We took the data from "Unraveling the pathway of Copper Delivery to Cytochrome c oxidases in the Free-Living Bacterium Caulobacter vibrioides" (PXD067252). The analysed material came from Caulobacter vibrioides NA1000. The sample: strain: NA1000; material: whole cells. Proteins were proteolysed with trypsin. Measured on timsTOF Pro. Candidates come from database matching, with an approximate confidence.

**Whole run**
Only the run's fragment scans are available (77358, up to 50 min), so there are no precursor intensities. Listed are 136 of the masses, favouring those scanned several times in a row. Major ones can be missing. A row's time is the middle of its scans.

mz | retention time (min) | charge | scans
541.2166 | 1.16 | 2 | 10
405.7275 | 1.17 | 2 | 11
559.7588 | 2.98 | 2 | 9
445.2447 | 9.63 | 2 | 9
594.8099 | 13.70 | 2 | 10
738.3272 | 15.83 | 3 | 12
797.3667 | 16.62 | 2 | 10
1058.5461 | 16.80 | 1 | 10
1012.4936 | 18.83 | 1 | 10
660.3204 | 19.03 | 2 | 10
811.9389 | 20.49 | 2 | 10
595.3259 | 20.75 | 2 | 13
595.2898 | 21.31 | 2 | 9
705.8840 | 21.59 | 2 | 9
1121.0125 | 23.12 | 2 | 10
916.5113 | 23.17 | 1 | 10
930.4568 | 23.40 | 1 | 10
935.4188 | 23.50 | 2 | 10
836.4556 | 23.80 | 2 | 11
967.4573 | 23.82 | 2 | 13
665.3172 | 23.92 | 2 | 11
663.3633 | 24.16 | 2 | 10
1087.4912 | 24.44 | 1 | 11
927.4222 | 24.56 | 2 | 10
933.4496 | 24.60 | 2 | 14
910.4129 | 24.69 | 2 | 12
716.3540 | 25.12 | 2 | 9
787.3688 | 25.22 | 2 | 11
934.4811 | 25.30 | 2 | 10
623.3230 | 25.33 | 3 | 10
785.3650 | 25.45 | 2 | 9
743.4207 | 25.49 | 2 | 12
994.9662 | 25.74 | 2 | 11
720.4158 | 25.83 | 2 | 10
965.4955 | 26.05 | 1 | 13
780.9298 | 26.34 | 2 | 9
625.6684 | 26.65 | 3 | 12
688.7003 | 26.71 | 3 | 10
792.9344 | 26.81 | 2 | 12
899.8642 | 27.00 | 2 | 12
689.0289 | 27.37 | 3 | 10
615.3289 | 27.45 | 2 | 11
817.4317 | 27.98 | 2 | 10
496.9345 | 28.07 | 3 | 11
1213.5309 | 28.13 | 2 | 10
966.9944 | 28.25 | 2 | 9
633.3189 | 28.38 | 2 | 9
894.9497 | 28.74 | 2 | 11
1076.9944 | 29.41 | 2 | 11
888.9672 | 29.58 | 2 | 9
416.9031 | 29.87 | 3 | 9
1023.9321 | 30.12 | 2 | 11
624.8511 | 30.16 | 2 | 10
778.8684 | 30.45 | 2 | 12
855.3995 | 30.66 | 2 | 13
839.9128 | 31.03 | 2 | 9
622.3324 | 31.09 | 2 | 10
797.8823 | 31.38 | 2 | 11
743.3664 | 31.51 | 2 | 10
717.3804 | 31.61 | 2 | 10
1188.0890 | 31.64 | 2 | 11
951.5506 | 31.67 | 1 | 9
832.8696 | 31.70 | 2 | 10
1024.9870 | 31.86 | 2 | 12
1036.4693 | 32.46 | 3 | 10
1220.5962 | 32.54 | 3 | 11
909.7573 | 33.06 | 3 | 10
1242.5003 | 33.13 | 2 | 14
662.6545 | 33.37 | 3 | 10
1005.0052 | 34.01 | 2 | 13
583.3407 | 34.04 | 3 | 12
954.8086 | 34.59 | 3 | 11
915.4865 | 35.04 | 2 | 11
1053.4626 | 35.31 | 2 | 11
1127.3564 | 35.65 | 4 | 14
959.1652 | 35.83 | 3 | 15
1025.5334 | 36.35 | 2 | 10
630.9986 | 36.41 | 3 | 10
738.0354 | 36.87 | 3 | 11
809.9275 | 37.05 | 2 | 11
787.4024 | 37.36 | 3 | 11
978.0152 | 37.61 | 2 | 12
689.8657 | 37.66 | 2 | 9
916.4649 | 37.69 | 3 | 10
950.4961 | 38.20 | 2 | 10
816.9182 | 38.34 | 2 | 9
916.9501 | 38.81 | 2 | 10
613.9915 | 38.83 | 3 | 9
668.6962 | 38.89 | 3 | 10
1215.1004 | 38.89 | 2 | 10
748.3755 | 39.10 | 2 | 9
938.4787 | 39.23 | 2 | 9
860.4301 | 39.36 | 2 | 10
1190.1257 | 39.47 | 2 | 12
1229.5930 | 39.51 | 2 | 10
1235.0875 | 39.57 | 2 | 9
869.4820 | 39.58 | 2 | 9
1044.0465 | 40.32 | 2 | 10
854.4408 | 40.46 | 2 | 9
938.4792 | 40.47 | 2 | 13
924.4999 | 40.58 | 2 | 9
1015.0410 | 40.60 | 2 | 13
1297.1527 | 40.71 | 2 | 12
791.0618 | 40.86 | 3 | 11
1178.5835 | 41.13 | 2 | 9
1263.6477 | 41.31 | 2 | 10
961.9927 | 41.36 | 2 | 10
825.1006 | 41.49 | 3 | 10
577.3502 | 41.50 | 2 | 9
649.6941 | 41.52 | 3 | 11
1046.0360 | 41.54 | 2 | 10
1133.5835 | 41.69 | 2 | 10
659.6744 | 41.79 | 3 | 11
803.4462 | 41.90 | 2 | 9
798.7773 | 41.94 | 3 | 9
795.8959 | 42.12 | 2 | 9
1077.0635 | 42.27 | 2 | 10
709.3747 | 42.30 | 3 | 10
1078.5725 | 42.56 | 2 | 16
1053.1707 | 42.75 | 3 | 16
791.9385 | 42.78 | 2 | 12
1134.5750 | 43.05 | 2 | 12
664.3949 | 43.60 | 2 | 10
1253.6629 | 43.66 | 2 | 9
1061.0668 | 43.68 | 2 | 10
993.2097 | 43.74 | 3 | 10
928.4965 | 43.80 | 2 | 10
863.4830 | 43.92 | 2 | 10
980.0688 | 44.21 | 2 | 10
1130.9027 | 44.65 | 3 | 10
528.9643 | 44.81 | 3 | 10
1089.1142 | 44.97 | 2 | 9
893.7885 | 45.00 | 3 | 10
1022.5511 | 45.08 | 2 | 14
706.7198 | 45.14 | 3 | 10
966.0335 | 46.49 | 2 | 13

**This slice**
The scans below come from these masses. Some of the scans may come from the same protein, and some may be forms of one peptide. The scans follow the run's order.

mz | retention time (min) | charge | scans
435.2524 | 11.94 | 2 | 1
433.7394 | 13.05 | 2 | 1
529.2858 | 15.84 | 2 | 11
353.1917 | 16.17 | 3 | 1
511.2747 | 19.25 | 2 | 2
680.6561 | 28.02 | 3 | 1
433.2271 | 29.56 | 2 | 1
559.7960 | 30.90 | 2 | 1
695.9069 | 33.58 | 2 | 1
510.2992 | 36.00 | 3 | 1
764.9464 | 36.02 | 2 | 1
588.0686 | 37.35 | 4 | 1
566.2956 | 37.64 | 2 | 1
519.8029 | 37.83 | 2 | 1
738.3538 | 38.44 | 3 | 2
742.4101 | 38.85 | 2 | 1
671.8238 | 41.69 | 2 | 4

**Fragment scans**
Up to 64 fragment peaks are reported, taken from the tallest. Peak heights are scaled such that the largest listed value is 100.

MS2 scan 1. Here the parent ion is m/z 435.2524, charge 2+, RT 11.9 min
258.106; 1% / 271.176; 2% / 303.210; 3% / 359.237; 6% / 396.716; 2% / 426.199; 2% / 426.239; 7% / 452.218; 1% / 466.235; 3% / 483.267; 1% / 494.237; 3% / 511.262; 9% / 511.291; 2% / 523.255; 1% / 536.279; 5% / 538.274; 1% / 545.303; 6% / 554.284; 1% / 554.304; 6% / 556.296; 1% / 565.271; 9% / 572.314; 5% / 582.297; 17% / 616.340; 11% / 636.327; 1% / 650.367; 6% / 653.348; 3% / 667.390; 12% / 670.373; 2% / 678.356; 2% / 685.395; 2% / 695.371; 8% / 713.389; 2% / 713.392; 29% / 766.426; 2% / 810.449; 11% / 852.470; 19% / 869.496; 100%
Assignments: 258.106: internal AGE, 271.176: y2-17, 359.237: y3, 426.199: internal PAGEA, 483.267: a5, 494.237: b5-17, 511.262: b5, 545.303: y5, 554.304: a6, 565.271: b6-17, 582.297: b6, 616.340: y6, 678.356: b7-17, 713.392: y7, 869.496: precursor
ID: RPAGEAIR - 0.99

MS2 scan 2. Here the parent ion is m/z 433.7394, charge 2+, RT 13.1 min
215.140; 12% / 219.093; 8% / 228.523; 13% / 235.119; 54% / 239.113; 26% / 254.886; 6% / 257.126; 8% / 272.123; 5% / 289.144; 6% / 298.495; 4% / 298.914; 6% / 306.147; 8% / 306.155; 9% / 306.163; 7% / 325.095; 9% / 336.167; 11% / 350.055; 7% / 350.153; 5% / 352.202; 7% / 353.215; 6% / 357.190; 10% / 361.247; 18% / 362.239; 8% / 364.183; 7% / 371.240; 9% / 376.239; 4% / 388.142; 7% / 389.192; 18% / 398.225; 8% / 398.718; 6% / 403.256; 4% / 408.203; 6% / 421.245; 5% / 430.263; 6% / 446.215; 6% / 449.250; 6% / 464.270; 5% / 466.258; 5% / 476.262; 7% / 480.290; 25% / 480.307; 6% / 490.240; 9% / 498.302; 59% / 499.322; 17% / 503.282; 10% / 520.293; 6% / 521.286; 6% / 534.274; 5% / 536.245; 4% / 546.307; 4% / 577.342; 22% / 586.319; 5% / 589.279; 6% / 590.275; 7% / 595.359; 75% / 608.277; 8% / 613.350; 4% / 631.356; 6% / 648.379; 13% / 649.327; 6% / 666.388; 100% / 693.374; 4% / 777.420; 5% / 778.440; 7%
Assignments: 215.140: internal TL, 235.119: internal PH, 239.113: internal HT, 272.123: b3, 306.155: internal APH, 336.167: internal PHT, 361.247: y3, 398.225: y7(2+), 449.250: internal PHTL, 480.290: y4-18, 498.302: y4, 577.342: y5-18, 589.279: b6-18, 595.359: y5, 648.379: y6-18, 666.388: y6, 777.420: y7-18
ID: AEAPHTLK - 0.99

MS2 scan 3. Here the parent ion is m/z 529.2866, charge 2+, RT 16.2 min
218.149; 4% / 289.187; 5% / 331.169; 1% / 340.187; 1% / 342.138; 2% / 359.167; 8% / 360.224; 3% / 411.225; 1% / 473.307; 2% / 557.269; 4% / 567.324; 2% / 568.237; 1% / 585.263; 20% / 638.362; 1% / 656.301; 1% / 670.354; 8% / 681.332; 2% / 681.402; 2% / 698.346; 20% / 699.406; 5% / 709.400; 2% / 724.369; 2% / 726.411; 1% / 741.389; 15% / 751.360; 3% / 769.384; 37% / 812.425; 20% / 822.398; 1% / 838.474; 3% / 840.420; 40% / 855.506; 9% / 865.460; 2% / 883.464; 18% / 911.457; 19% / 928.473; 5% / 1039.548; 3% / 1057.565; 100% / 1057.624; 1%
Assignments: 218.149: y2, 289.187: y3, 331.169: a3, 340.187: internal PEL, 342.138: b3-17, 359.167: b3, 360.224: y4, 411.225: internal PELA, 473.307: y5, 557.269: a5, 568.237: b5-17, 585.263: b5, 670.354: a6, 698.346: b6, 699.406: y7, 741.389: a7, 769.384: b7, 812.425: a8, 838.474: y8-17, 840.420: b8, 855.506: y8, 883.464: a9, 911.457: b9, 1057.565: precursor
ID: SDRPELAAAK - 0.99

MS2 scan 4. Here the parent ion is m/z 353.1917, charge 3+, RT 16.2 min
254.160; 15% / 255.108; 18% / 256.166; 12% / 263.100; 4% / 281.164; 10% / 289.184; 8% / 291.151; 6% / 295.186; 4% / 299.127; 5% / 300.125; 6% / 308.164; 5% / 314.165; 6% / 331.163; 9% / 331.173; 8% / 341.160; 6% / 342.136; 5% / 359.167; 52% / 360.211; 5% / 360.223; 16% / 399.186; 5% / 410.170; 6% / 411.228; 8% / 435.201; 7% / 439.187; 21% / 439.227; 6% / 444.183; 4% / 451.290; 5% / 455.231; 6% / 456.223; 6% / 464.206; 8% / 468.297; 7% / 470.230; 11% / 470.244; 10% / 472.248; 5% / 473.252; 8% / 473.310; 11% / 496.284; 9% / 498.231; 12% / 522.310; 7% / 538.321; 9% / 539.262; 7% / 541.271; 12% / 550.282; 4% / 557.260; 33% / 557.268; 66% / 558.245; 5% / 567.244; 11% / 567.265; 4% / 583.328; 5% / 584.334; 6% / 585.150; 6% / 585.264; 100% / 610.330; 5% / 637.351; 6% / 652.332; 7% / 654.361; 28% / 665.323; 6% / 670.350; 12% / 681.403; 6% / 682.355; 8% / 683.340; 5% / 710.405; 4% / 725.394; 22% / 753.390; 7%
Same neutral mass as scan 3, at another charge and at about the same time. Shared peaks include scan 3's b3, b5, y3, y4 and y5.
Assignments: 256.166: internal LAA, 289.184: y3, 331.173: a3, 341.160: b3-18, 342.136: b3-17, 359.167: b3, 360.223: y4, 439.187: b4-17, 456.223: b4, 473.310: y5, 498.231: internal DRPE, 557.268: a5, 567.244: b5-18, 584.334: y6-18, 585.264: b5, 681.403: y7-18
ID: SDRPELAAAK - 0.99

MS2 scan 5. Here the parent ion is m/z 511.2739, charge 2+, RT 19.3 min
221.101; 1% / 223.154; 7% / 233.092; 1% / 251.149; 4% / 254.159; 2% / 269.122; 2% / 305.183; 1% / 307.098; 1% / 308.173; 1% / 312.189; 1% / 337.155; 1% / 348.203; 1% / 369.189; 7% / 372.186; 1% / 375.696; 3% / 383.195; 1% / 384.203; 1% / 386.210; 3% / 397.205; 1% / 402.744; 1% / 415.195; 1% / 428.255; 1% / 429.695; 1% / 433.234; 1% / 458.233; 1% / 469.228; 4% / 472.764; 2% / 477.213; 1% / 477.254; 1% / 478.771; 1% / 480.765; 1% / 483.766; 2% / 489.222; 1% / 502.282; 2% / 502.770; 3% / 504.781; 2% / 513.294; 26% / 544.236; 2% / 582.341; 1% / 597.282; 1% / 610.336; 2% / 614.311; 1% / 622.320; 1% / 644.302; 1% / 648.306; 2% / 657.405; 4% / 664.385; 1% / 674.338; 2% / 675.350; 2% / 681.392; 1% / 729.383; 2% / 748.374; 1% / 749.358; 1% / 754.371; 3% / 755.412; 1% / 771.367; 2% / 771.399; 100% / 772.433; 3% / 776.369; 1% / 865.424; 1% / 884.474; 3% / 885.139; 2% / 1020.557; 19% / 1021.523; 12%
Assignments: 223.154: a2, 251.149: b2, 348.203: b3, 386.210: y6(2+), 415.195: y3-17, 469.228: internal PIEE, 502.770: precursor-17(2+), 544.236: y4-17, 597.282: internal PIEEQ, 674.338: y5, 754.371: y6-17, 771.399: y6, 884.474: y7
ID: HLPIEEQR - 0.90

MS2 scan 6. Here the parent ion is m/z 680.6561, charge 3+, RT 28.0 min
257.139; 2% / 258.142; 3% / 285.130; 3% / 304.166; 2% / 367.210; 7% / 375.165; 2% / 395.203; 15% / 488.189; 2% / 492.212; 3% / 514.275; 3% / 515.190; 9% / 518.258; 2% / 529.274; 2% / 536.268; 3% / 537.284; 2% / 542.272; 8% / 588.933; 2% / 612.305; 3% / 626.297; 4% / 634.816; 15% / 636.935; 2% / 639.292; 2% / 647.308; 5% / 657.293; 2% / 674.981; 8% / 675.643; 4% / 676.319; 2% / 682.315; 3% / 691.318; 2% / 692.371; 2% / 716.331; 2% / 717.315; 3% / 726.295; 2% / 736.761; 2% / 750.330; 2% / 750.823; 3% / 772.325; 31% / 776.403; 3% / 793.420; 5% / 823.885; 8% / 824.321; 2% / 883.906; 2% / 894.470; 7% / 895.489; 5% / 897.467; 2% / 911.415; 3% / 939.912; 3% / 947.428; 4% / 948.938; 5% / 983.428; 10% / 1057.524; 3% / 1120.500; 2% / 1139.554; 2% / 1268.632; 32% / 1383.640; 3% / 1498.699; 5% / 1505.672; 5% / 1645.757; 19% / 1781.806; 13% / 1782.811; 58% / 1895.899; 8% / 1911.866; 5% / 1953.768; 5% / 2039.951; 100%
Assignments: 258.142: b3, 367.210: a4, 375.165: internal PNY, 395.203: b4, 492.212: b9(2+), 514.275: a5, 515.190: internal HFDD, 518.258: y4-18, 529.274: y8(2+), 536.268: y4, 542.272: b5, 626.297: y10-17(2+), 634.816: y10(2+), 639.292: b6-18, 657.293: b6, 674.981: precursor-17(3+), 692.371: y5, 772.325: b7, 776.403: y6-17, 793.420: y6, 894.470: y7, 947.428: b16(2+), 983.428: b9, 1057.524: y8, 1268.632: y10, 1383.640: y11, 1498.699: y12, 1645.757: y13, 1782.811: y14, 1895.899: y15, 2039.951: precursor
ID: SGIHFDDPNYTTRPYEK - 0.99

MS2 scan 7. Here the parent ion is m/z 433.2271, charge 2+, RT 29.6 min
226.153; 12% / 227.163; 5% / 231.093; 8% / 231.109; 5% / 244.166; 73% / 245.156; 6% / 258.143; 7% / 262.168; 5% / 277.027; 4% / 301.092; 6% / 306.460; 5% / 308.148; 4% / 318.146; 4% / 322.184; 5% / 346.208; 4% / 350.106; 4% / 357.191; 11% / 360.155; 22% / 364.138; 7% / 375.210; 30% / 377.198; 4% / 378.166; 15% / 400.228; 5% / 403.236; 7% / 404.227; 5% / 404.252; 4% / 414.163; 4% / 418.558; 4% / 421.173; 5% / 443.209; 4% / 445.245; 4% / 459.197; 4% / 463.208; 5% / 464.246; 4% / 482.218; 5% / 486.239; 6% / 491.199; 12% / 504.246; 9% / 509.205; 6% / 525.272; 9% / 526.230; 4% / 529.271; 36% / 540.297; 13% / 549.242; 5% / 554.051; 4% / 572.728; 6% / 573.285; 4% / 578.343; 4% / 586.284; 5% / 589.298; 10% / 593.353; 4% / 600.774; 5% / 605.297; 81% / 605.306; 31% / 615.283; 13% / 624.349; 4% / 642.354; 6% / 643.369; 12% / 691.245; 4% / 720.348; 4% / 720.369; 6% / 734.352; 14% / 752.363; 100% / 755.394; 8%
Assignments: 244.166: y2, 360.155: internal FTE-18, 375.210: y3, 378.166: internal FTE, 486.239: y4-18, 504.246: y4, 509.205: internal FTEM, 605.297: y5, 734.352: y6-18, 752.363: y6
ID: LFTEMPK - 0.99

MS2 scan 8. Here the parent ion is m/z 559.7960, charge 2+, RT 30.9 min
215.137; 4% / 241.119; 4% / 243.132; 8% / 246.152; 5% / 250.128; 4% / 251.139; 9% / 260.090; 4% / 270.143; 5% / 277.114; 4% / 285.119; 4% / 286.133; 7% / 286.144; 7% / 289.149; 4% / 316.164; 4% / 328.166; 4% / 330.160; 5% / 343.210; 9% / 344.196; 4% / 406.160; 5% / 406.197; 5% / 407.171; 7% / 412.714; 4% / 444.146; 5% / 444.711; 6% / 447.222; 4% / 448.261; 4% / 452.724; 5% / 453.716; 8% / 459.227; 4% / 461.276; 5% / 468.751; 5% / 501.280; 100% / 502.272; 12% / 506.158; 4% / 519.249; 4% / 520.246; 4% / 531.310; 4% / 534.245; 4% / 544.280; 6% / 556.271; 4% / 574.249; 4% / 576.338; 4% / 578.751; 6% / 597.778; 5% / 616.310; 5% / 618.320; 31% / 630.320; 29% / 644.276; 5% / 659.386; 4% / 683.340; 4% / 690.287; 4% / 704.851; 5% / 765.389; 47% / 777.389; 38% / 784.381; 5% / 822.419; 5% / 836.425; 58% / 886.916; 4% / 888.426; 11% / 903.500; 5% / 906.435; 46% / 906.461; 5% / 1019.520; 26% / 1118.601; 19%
Assignments: 215.137: internal LE-28, 243.132: internal LE, 246.152: y2, 251.139: y5(2+), 316.164: y3-17, 406.160: internal EFE, 444.711: y8-18(2+), 453.716: y8(2+), 501.280: y5, 618.320: b5, 630.320: y6, 777.389: y7, 888.426: y8-18, 906.435: y8, 1019.520: y9
ID: VLEFEPASAR - 0.99

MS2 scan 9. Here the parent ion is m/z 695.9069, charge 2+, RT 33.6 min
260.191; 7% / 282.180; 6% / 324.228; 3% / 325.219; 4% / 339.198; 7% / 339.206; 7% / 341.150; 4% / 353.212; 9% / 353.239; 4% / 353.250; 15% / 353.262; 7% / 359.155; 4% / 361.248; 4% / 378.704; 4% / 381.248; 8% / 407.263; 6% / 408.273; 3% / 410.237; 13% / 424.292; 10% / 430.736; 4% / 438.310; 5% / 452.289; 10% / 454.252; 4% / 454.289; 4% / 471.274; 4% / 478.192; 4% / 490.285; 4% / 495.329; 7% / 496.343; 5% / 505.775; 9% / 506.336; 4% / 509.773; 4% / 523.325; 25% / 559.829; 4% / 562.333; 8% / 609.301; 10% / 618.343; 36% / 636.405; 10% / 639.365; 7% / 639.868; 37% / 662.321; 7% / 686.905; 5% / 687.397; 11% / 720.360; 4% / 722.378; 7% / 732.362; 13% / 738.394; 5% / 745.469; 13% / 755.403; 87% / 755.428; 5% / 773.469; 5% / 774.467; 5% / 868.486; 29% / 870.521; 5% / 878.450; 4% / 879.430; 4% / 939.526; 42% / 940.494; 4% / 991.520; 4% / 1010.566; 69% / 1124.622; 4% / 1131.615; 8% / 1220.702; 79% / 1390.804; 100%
Assignments: 282.180: internal PIA, 359.155: internal GAET, 361.248: y3, 381.248: b4, 424.292: a5, 452.289: b5, 490.285: y4, 495.329: a6, 523.325: b6, 562.333: y11(2+), 618.343: y6, 636.405: b7, 639.365: y13(2+), 686.905: precursor-18(2+), 687.397: precursor-17(2+), 745.469: a8, 755.403: y7, 773.469: b8, 868.486: y8, 939.526: y9, 1010.566: y10, 1131.615: b12, 1220.702: y12, 1390.804: precursor
ID: LGPIAAIHGAETLK - 0.99

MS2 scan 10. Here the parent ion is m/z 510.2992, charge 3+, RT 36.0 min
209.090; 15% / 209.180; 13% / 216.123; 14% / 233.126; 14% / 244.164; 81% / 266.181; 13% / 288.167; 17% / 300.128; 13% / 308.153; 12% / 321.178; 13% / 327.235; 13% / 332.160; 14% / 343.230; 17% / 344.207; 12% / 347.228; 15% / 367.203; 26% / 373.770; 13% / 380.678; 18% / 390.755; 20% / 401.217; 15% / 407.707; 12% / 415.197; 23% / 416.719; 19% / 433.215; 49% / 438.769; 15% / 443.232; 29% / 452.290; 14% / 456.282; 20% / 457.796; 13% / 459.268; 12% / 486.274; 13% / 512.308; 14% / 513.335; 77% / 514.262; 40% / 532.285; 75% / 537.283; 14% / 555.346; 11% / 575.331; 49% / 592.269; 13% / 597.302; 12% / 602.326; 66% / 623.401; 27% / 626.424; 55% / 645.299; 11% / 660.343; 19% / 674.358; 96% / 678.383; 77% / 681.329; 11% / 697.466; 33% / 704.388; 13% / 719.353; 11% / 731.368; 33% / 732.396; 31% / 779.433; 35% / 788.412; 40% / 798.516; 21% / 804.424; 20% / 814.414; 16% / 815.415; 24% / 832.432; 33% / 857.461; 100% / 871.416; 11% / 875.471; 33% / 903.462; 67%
Assignments: 244.164: y2, 343.230: y3, 367.203: b3-18, 390.755: y8-18(2+), 407.707: b8-18(2+), 416.719: b8(2+), 443.232: b9-18(2+), 513.335: y5, 532.285: b4, 537.283: b11(2+), 626.424: y6, 674.358: b6, 697.466: y7, 731.368: b7, 798.516: y8, 814.414: b8-18, 815.415: b8-17, 832.432: b8, 875.471: a9, 903.462: b9
ID: LRDFAAGTAIGIVPK - 0.99

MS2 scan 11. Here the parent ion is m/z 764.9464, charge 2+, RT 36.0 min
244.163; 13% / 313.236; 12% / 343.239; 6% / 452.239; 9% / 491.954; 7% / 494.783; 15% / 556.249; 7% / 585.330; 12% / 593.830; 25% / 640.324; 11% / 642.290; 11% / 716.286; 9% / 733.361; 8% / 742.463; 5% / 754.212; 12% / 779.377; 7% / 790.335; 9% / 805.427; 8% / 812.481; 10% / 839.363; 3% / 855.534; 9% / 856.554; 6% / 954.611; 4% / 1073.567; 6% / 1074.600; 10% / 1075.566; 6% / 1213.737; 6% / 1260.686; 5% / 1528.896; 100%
Assignments: 244.163: y2, 343.239: y3, 452.239: b9(2+), 585.330: b12-17(2+), 593.830: b12(2+), 855.534: y9, 1073.567: b11
ID: LRDFAAGTAIGIVPK - 0.90

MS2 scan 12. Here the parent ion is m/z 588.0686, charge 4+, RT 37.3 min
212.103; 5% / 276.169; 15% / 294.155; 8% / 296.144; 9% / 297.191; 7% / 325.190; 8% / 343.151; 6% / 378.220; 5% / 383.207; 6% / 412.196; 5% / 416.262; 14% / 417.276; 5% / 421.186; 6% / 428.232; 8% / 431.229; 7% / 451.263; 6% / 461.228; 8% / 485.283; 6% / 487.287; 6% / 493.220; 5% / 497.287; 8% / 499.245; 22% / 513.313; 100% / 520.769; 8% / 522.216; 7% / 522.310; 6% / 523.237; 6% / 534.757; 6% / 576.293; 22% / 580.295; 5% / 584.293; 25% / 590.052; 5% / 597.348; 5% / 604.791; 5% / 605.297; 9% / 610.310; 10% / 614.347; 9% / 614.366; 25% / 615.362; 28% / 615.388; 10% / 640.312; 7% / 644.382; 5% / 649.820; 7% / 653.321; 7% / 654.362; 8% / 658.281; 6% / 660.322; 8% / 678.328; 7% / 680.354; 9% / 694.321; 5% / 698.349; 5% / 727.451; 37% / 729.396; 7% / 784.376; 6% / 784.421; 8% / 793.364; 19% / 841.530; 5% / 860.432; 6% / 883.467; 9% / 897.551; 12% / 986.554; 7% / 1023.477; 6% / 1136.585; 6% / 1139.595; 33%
Assignments: 212.103: internal PGG, 276.169: b2, 294.155: internal GVH, 325.190: internal PGGI, 416.262: y3, 499.245: b9(2+), 513.313: y4, 534.757: b10(2+), 584.293: b11(2+), 614.366: y5, 649.820: b12(2+), 698.349: b13(2+), 727.451: y6, 897.551: y8
ID: FKDQGVHANAVMPGGILTPLQR - 0.99

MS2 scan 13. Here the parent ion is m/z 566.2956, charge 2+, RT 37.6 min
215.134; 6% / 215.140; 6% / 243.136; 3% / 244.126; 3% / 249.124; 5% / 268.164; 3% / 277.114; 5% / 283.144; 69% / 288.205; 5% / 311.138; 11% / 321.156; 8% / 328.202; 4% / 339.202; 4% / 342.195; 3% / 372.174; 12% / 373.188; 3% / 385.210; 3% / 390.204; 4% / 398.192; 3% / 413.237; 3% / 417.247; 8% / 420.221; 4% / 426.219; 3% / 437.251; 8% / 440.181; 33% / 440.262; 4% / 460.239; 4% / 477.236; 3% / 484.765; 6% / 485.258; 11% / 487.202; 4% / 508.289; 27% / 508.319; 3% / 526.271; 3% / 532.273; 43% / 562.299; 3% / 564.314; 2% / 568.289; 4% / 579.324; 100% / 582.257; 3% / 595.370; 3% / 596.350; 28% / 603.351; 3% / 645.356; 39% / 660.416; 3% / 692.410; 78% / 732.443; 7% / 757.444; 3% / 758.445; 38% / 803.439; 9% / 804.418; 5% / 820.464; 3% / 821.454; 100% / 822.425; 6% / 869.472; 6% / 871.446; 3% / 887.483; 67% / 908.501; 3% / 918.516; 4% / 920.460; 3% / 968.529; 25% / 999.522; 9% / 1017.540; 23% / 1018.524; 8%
Assignments: 283.144: a2, 311.138: b2, 321.156: y2-17, 385.210: internal EIAA, 390.204: internal FEI, 420.221: y3-17, 437.251: y3, 440.181: b3, 484.765: y8(2+), 508.289: y4, 562.299: y5-17, 579.324: y5, 692.410: y6, 803.439: y7-18, 821.454: y7, 968.529: y8
ID: YFEIAAVYR - 0.99
Likely interfering peptide: IEELIDELR [z=2] - 243.136: b2, 288.205: y2, 372.174: b3, 417.247: y3, 532.273: y4, 645.356: y5, 758.445: y6, 887.483: y7

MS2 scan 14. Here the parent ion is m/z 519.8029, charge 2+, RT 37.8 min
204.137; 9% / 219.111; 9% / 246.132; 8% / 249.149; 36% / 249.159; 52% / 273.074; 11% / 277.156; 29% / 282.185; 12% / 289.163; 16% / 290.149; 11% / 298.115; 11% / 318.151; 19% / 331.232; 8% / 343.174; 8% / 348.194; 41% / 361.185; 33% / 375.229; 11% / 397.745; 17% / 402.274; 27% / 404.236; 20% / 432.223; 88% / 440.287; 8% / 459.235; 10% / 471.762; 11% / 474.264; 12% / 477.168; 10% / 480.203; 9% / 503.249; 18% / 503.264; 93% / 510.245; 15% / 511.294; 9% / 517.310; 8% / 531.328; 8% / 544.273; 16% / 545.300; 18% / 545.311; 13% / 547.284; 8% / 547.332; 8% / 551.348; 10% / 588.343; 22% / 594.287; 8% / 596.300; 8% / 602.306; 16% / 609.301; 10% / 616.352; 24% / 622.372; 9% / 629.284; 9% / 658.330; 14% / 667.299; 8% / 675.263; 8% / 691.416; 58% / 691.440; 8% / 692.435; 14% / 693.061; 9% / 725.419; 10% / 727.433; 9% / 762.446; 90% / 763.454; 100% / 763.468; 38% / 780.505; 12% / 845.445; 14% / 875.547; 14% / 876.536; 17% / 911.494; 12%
Assignments: 249.159: a2, 277.156: b2, 290.149: internal AAF, 331.232: y3, 348.194: b3, 361.185: internal AAAF, 402.274: y4, 511.294: precursor-17(2+), 691.416: y7, 762.446: y8, 875.547: y9
ID: YLAAAFAAIK - 0.99

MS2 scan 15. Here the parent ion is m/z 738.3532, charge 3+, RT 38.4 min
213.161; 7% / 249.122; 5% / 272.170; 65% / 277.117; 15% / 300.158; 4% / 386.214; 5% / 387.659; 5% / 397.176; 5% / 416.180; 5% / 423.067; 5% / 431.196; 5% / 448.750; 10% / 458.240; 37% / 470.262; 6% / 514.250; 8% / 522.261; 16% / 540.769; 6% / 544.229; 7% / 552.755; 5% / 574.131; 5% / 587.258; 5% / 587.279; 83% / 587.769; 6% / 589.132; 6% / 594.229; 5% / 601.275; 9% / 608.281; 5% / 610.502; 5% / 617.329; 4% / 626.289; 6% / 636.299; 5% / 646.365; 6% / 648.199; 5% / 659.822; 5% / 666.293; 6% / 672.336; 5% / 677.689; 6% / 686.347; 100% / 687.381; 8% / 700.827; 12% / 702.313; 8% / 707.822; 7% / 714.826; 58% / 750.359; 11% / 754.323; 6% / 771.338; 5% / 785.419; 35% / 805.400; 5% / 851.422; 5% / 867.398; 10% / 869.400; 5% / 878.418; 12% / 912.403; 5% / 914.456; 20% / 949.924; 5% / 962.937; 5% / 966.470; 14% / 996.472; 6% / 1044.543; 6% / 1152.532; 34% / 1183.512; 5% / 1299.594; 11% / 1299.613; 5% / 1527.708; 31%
Assignments: 213.161: internal VI, 249.122: internal FE-28, 272.170: y2, 277.117: internal FE, 300.158: internal VEA, 458.240: y4, 470.262: b5, 522.261: y9-18(2+), 587.279: y5, 686.347: y6, 714.826: b13(2+), 785.419: y7, 869.400: b16-18(2+), 878.418: b16(2+), 914.456: y8, 1152.532: b11, 1299.594: b12, 1527.708: b14
ID: GEVIAHPDGFEFEVVEADPR - 0.90

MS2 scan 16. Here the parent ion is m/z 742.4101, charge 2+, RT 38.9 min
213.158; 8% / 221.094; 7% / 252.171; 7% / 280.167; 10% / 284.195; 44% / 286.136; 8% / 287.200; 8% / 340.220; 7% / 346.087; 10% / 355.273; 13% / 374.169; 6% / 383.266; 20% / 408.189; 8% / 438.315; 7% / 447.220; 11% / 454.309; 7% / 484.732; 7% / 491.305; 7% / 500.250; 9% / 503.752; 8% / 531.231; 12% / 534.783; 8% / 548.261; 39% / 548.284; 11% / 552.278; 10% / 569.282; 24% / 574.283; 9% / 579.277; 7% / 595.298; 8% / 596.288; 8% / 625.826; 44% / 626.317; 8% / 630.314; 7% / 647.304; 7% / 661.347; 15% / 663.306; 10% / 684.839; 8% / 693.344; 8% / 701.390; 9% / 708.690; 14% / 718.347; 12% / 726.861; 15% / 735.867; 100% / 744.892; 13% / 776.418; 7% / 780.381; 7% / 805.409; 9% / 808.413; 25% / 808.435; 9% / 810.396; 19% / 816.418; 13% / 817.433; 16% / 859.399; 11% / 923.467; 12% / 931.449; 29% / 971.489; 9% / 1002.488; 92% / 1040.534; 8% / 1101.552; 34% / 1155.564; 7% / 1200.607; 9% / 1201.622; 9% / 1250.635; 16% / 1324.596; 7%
Assignments: 284.195: b3, 346.087: internal DN[Deamidated]D, 383.266: b4, 454.309: y4-18, 701.390: y6, 816.418: y7, 931.449: y8, 1002.488: y9, 1101.552: y10, 1200.607: y11
ID: AVLVVADN[Deamidated]DNALLR - 0.85

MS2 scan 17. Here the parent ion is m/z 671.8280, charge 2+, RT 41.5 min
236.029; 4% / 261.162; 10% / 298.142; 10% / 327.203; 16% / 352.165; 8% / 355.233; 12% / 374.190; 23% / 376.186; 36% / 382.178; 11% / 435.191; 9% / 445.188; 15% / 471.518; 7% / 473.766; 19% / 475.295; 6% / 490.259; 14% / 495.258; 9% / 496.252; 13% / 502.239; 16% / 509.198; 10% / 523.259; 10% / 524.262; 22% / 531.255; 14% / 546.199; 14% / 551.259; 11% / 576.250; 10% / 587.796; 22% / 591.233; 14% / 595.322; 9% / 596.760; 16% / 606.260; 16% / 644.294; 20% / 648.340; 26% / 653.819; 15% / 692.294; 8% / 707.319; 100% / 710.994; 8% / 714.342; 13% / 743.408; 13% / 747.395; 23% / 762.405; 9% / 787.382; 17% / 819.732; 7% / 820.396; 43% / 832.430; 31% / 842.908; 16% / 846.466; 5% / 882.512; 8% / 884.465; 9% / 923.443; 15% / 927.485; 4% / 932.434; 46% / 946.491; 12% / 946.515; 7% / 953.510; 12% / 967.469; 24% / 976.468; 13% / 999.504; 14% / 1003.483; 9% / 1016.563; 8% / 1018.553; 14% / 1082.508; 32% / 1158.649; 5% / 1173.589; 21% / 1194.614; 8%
Assignments: 261.162: b2, 376.186: b3, 523.259: b4, 606.260: y5, 707.319: y6, 820.396: y7, 967.469: y8, 1082.508: y9
ID: FIDFITNMDAR - 0.99

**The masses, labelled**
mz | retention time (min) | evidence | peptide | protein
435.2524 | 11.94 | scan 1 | RPAGEAIR | S-adenosylmethionine-dependent methyltransferase (A0A0H3C5V4)
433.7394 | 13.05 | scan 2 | AEAPHTLK | rnpA
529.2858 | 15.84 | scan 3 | SDRPELAAAK | Electron transfer flavoprotein subunit alpha (A0A0H3C7R1)
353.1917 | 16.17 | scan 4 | SDRPELAAAK | Electron transfer flavoprotein subunit alpha (A0A0H3C7R1)
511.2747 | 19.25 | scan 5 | HLPIEEQR | Probable oxidoreductase (A0A0H3C6R5)
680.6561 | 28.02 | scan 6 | SGIHFDDPNYTTRPYEK | Probable oxidoreductase (A0A0H3C6R5)
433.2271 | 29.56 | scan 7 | LFTEMPK | Aminobenzoyl-glutamate transport protein (A0A0H3C6A0)
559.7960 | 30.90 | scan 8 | VLEFEPASAR | Electron transport complex I subunit, NADH-ubiquinone oxidoreductase (A0A0H3C847)
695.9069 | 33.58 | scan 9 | LGPIAAIHGAETLK | Aminobenzoyl-glutamate transport protein (A0A0H3C6A0)
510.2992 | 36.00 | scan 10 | LRDFAAGTAIGIVPK | TVP38/TMEM64 family membrane protein (A0A0H3C8D5)
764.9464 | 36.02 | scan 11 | LRDFAAGTAIGIVPK | TVP38/TMEM64 family membrane protein (A0A0H3C8D5)
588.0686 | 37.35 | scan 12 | FKDQGVHANAVMPGGILTPLQR | Probable oxidoreductase (A0A0H3C6R5)
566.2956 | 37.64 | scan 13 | YFEIAAVYR | S-adenosylmethionine-dependent methyltransferase (A0A0H3C5V4)
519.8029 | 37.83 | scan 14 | YLAAAFAAIK | Protein tyrosine phosphatase (A0A0H3CC46)
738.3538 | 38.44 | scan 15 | GEVIAHPDGFEFEVVEADPR | corC
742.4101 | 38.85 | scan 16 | AVLVVADN[Deamidated]DNALLR | Electron transfer flavoprotein subunit alpha (A0A0H3C7R1)
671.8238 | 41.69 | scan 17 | FIDFITNMDAR | TVP38/TMEM64 family membrane protein (A0A0H3C8D5)

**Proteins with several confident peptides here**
- Scans 1 and 13: 2 peptides of S-adenosylmethionine-dependent methyltransferase (CCNA_00065, A0A0H3C5V4). These scans cover residues 86-93 and 237-245 of its 257 residues.
- Scans 3, 4 and 16: 2 peptides of Electron transfer flavoprotein subunit alpha (CCNA_00763, A0A0H3C7R1). These scans cover residues 2-15 and 184-193 of its 313 residues.
- Scans 5, 6 and 12: 3 peptides of Probable oxidoreductase (CCNA_00403, A0A0H3C6R5). These scans cover residues 171-187 and 209-238 of its 323 residues.
- Scans 7 and 9: 2 peptides of Aminobenzoyl-glutamate transport protein (CCNA_00782, A0A0H3C6A0). These scans cover residues 93-99 and 389-402 of its 539 residues.
- Scans 10, 11 and 17: 2 peptides of TVP38/TMEM64 family membrane protein (CCNA_01607, A0A0H3C8D5). These scans cover residues 5-15 and 170-184 of its 239 residues.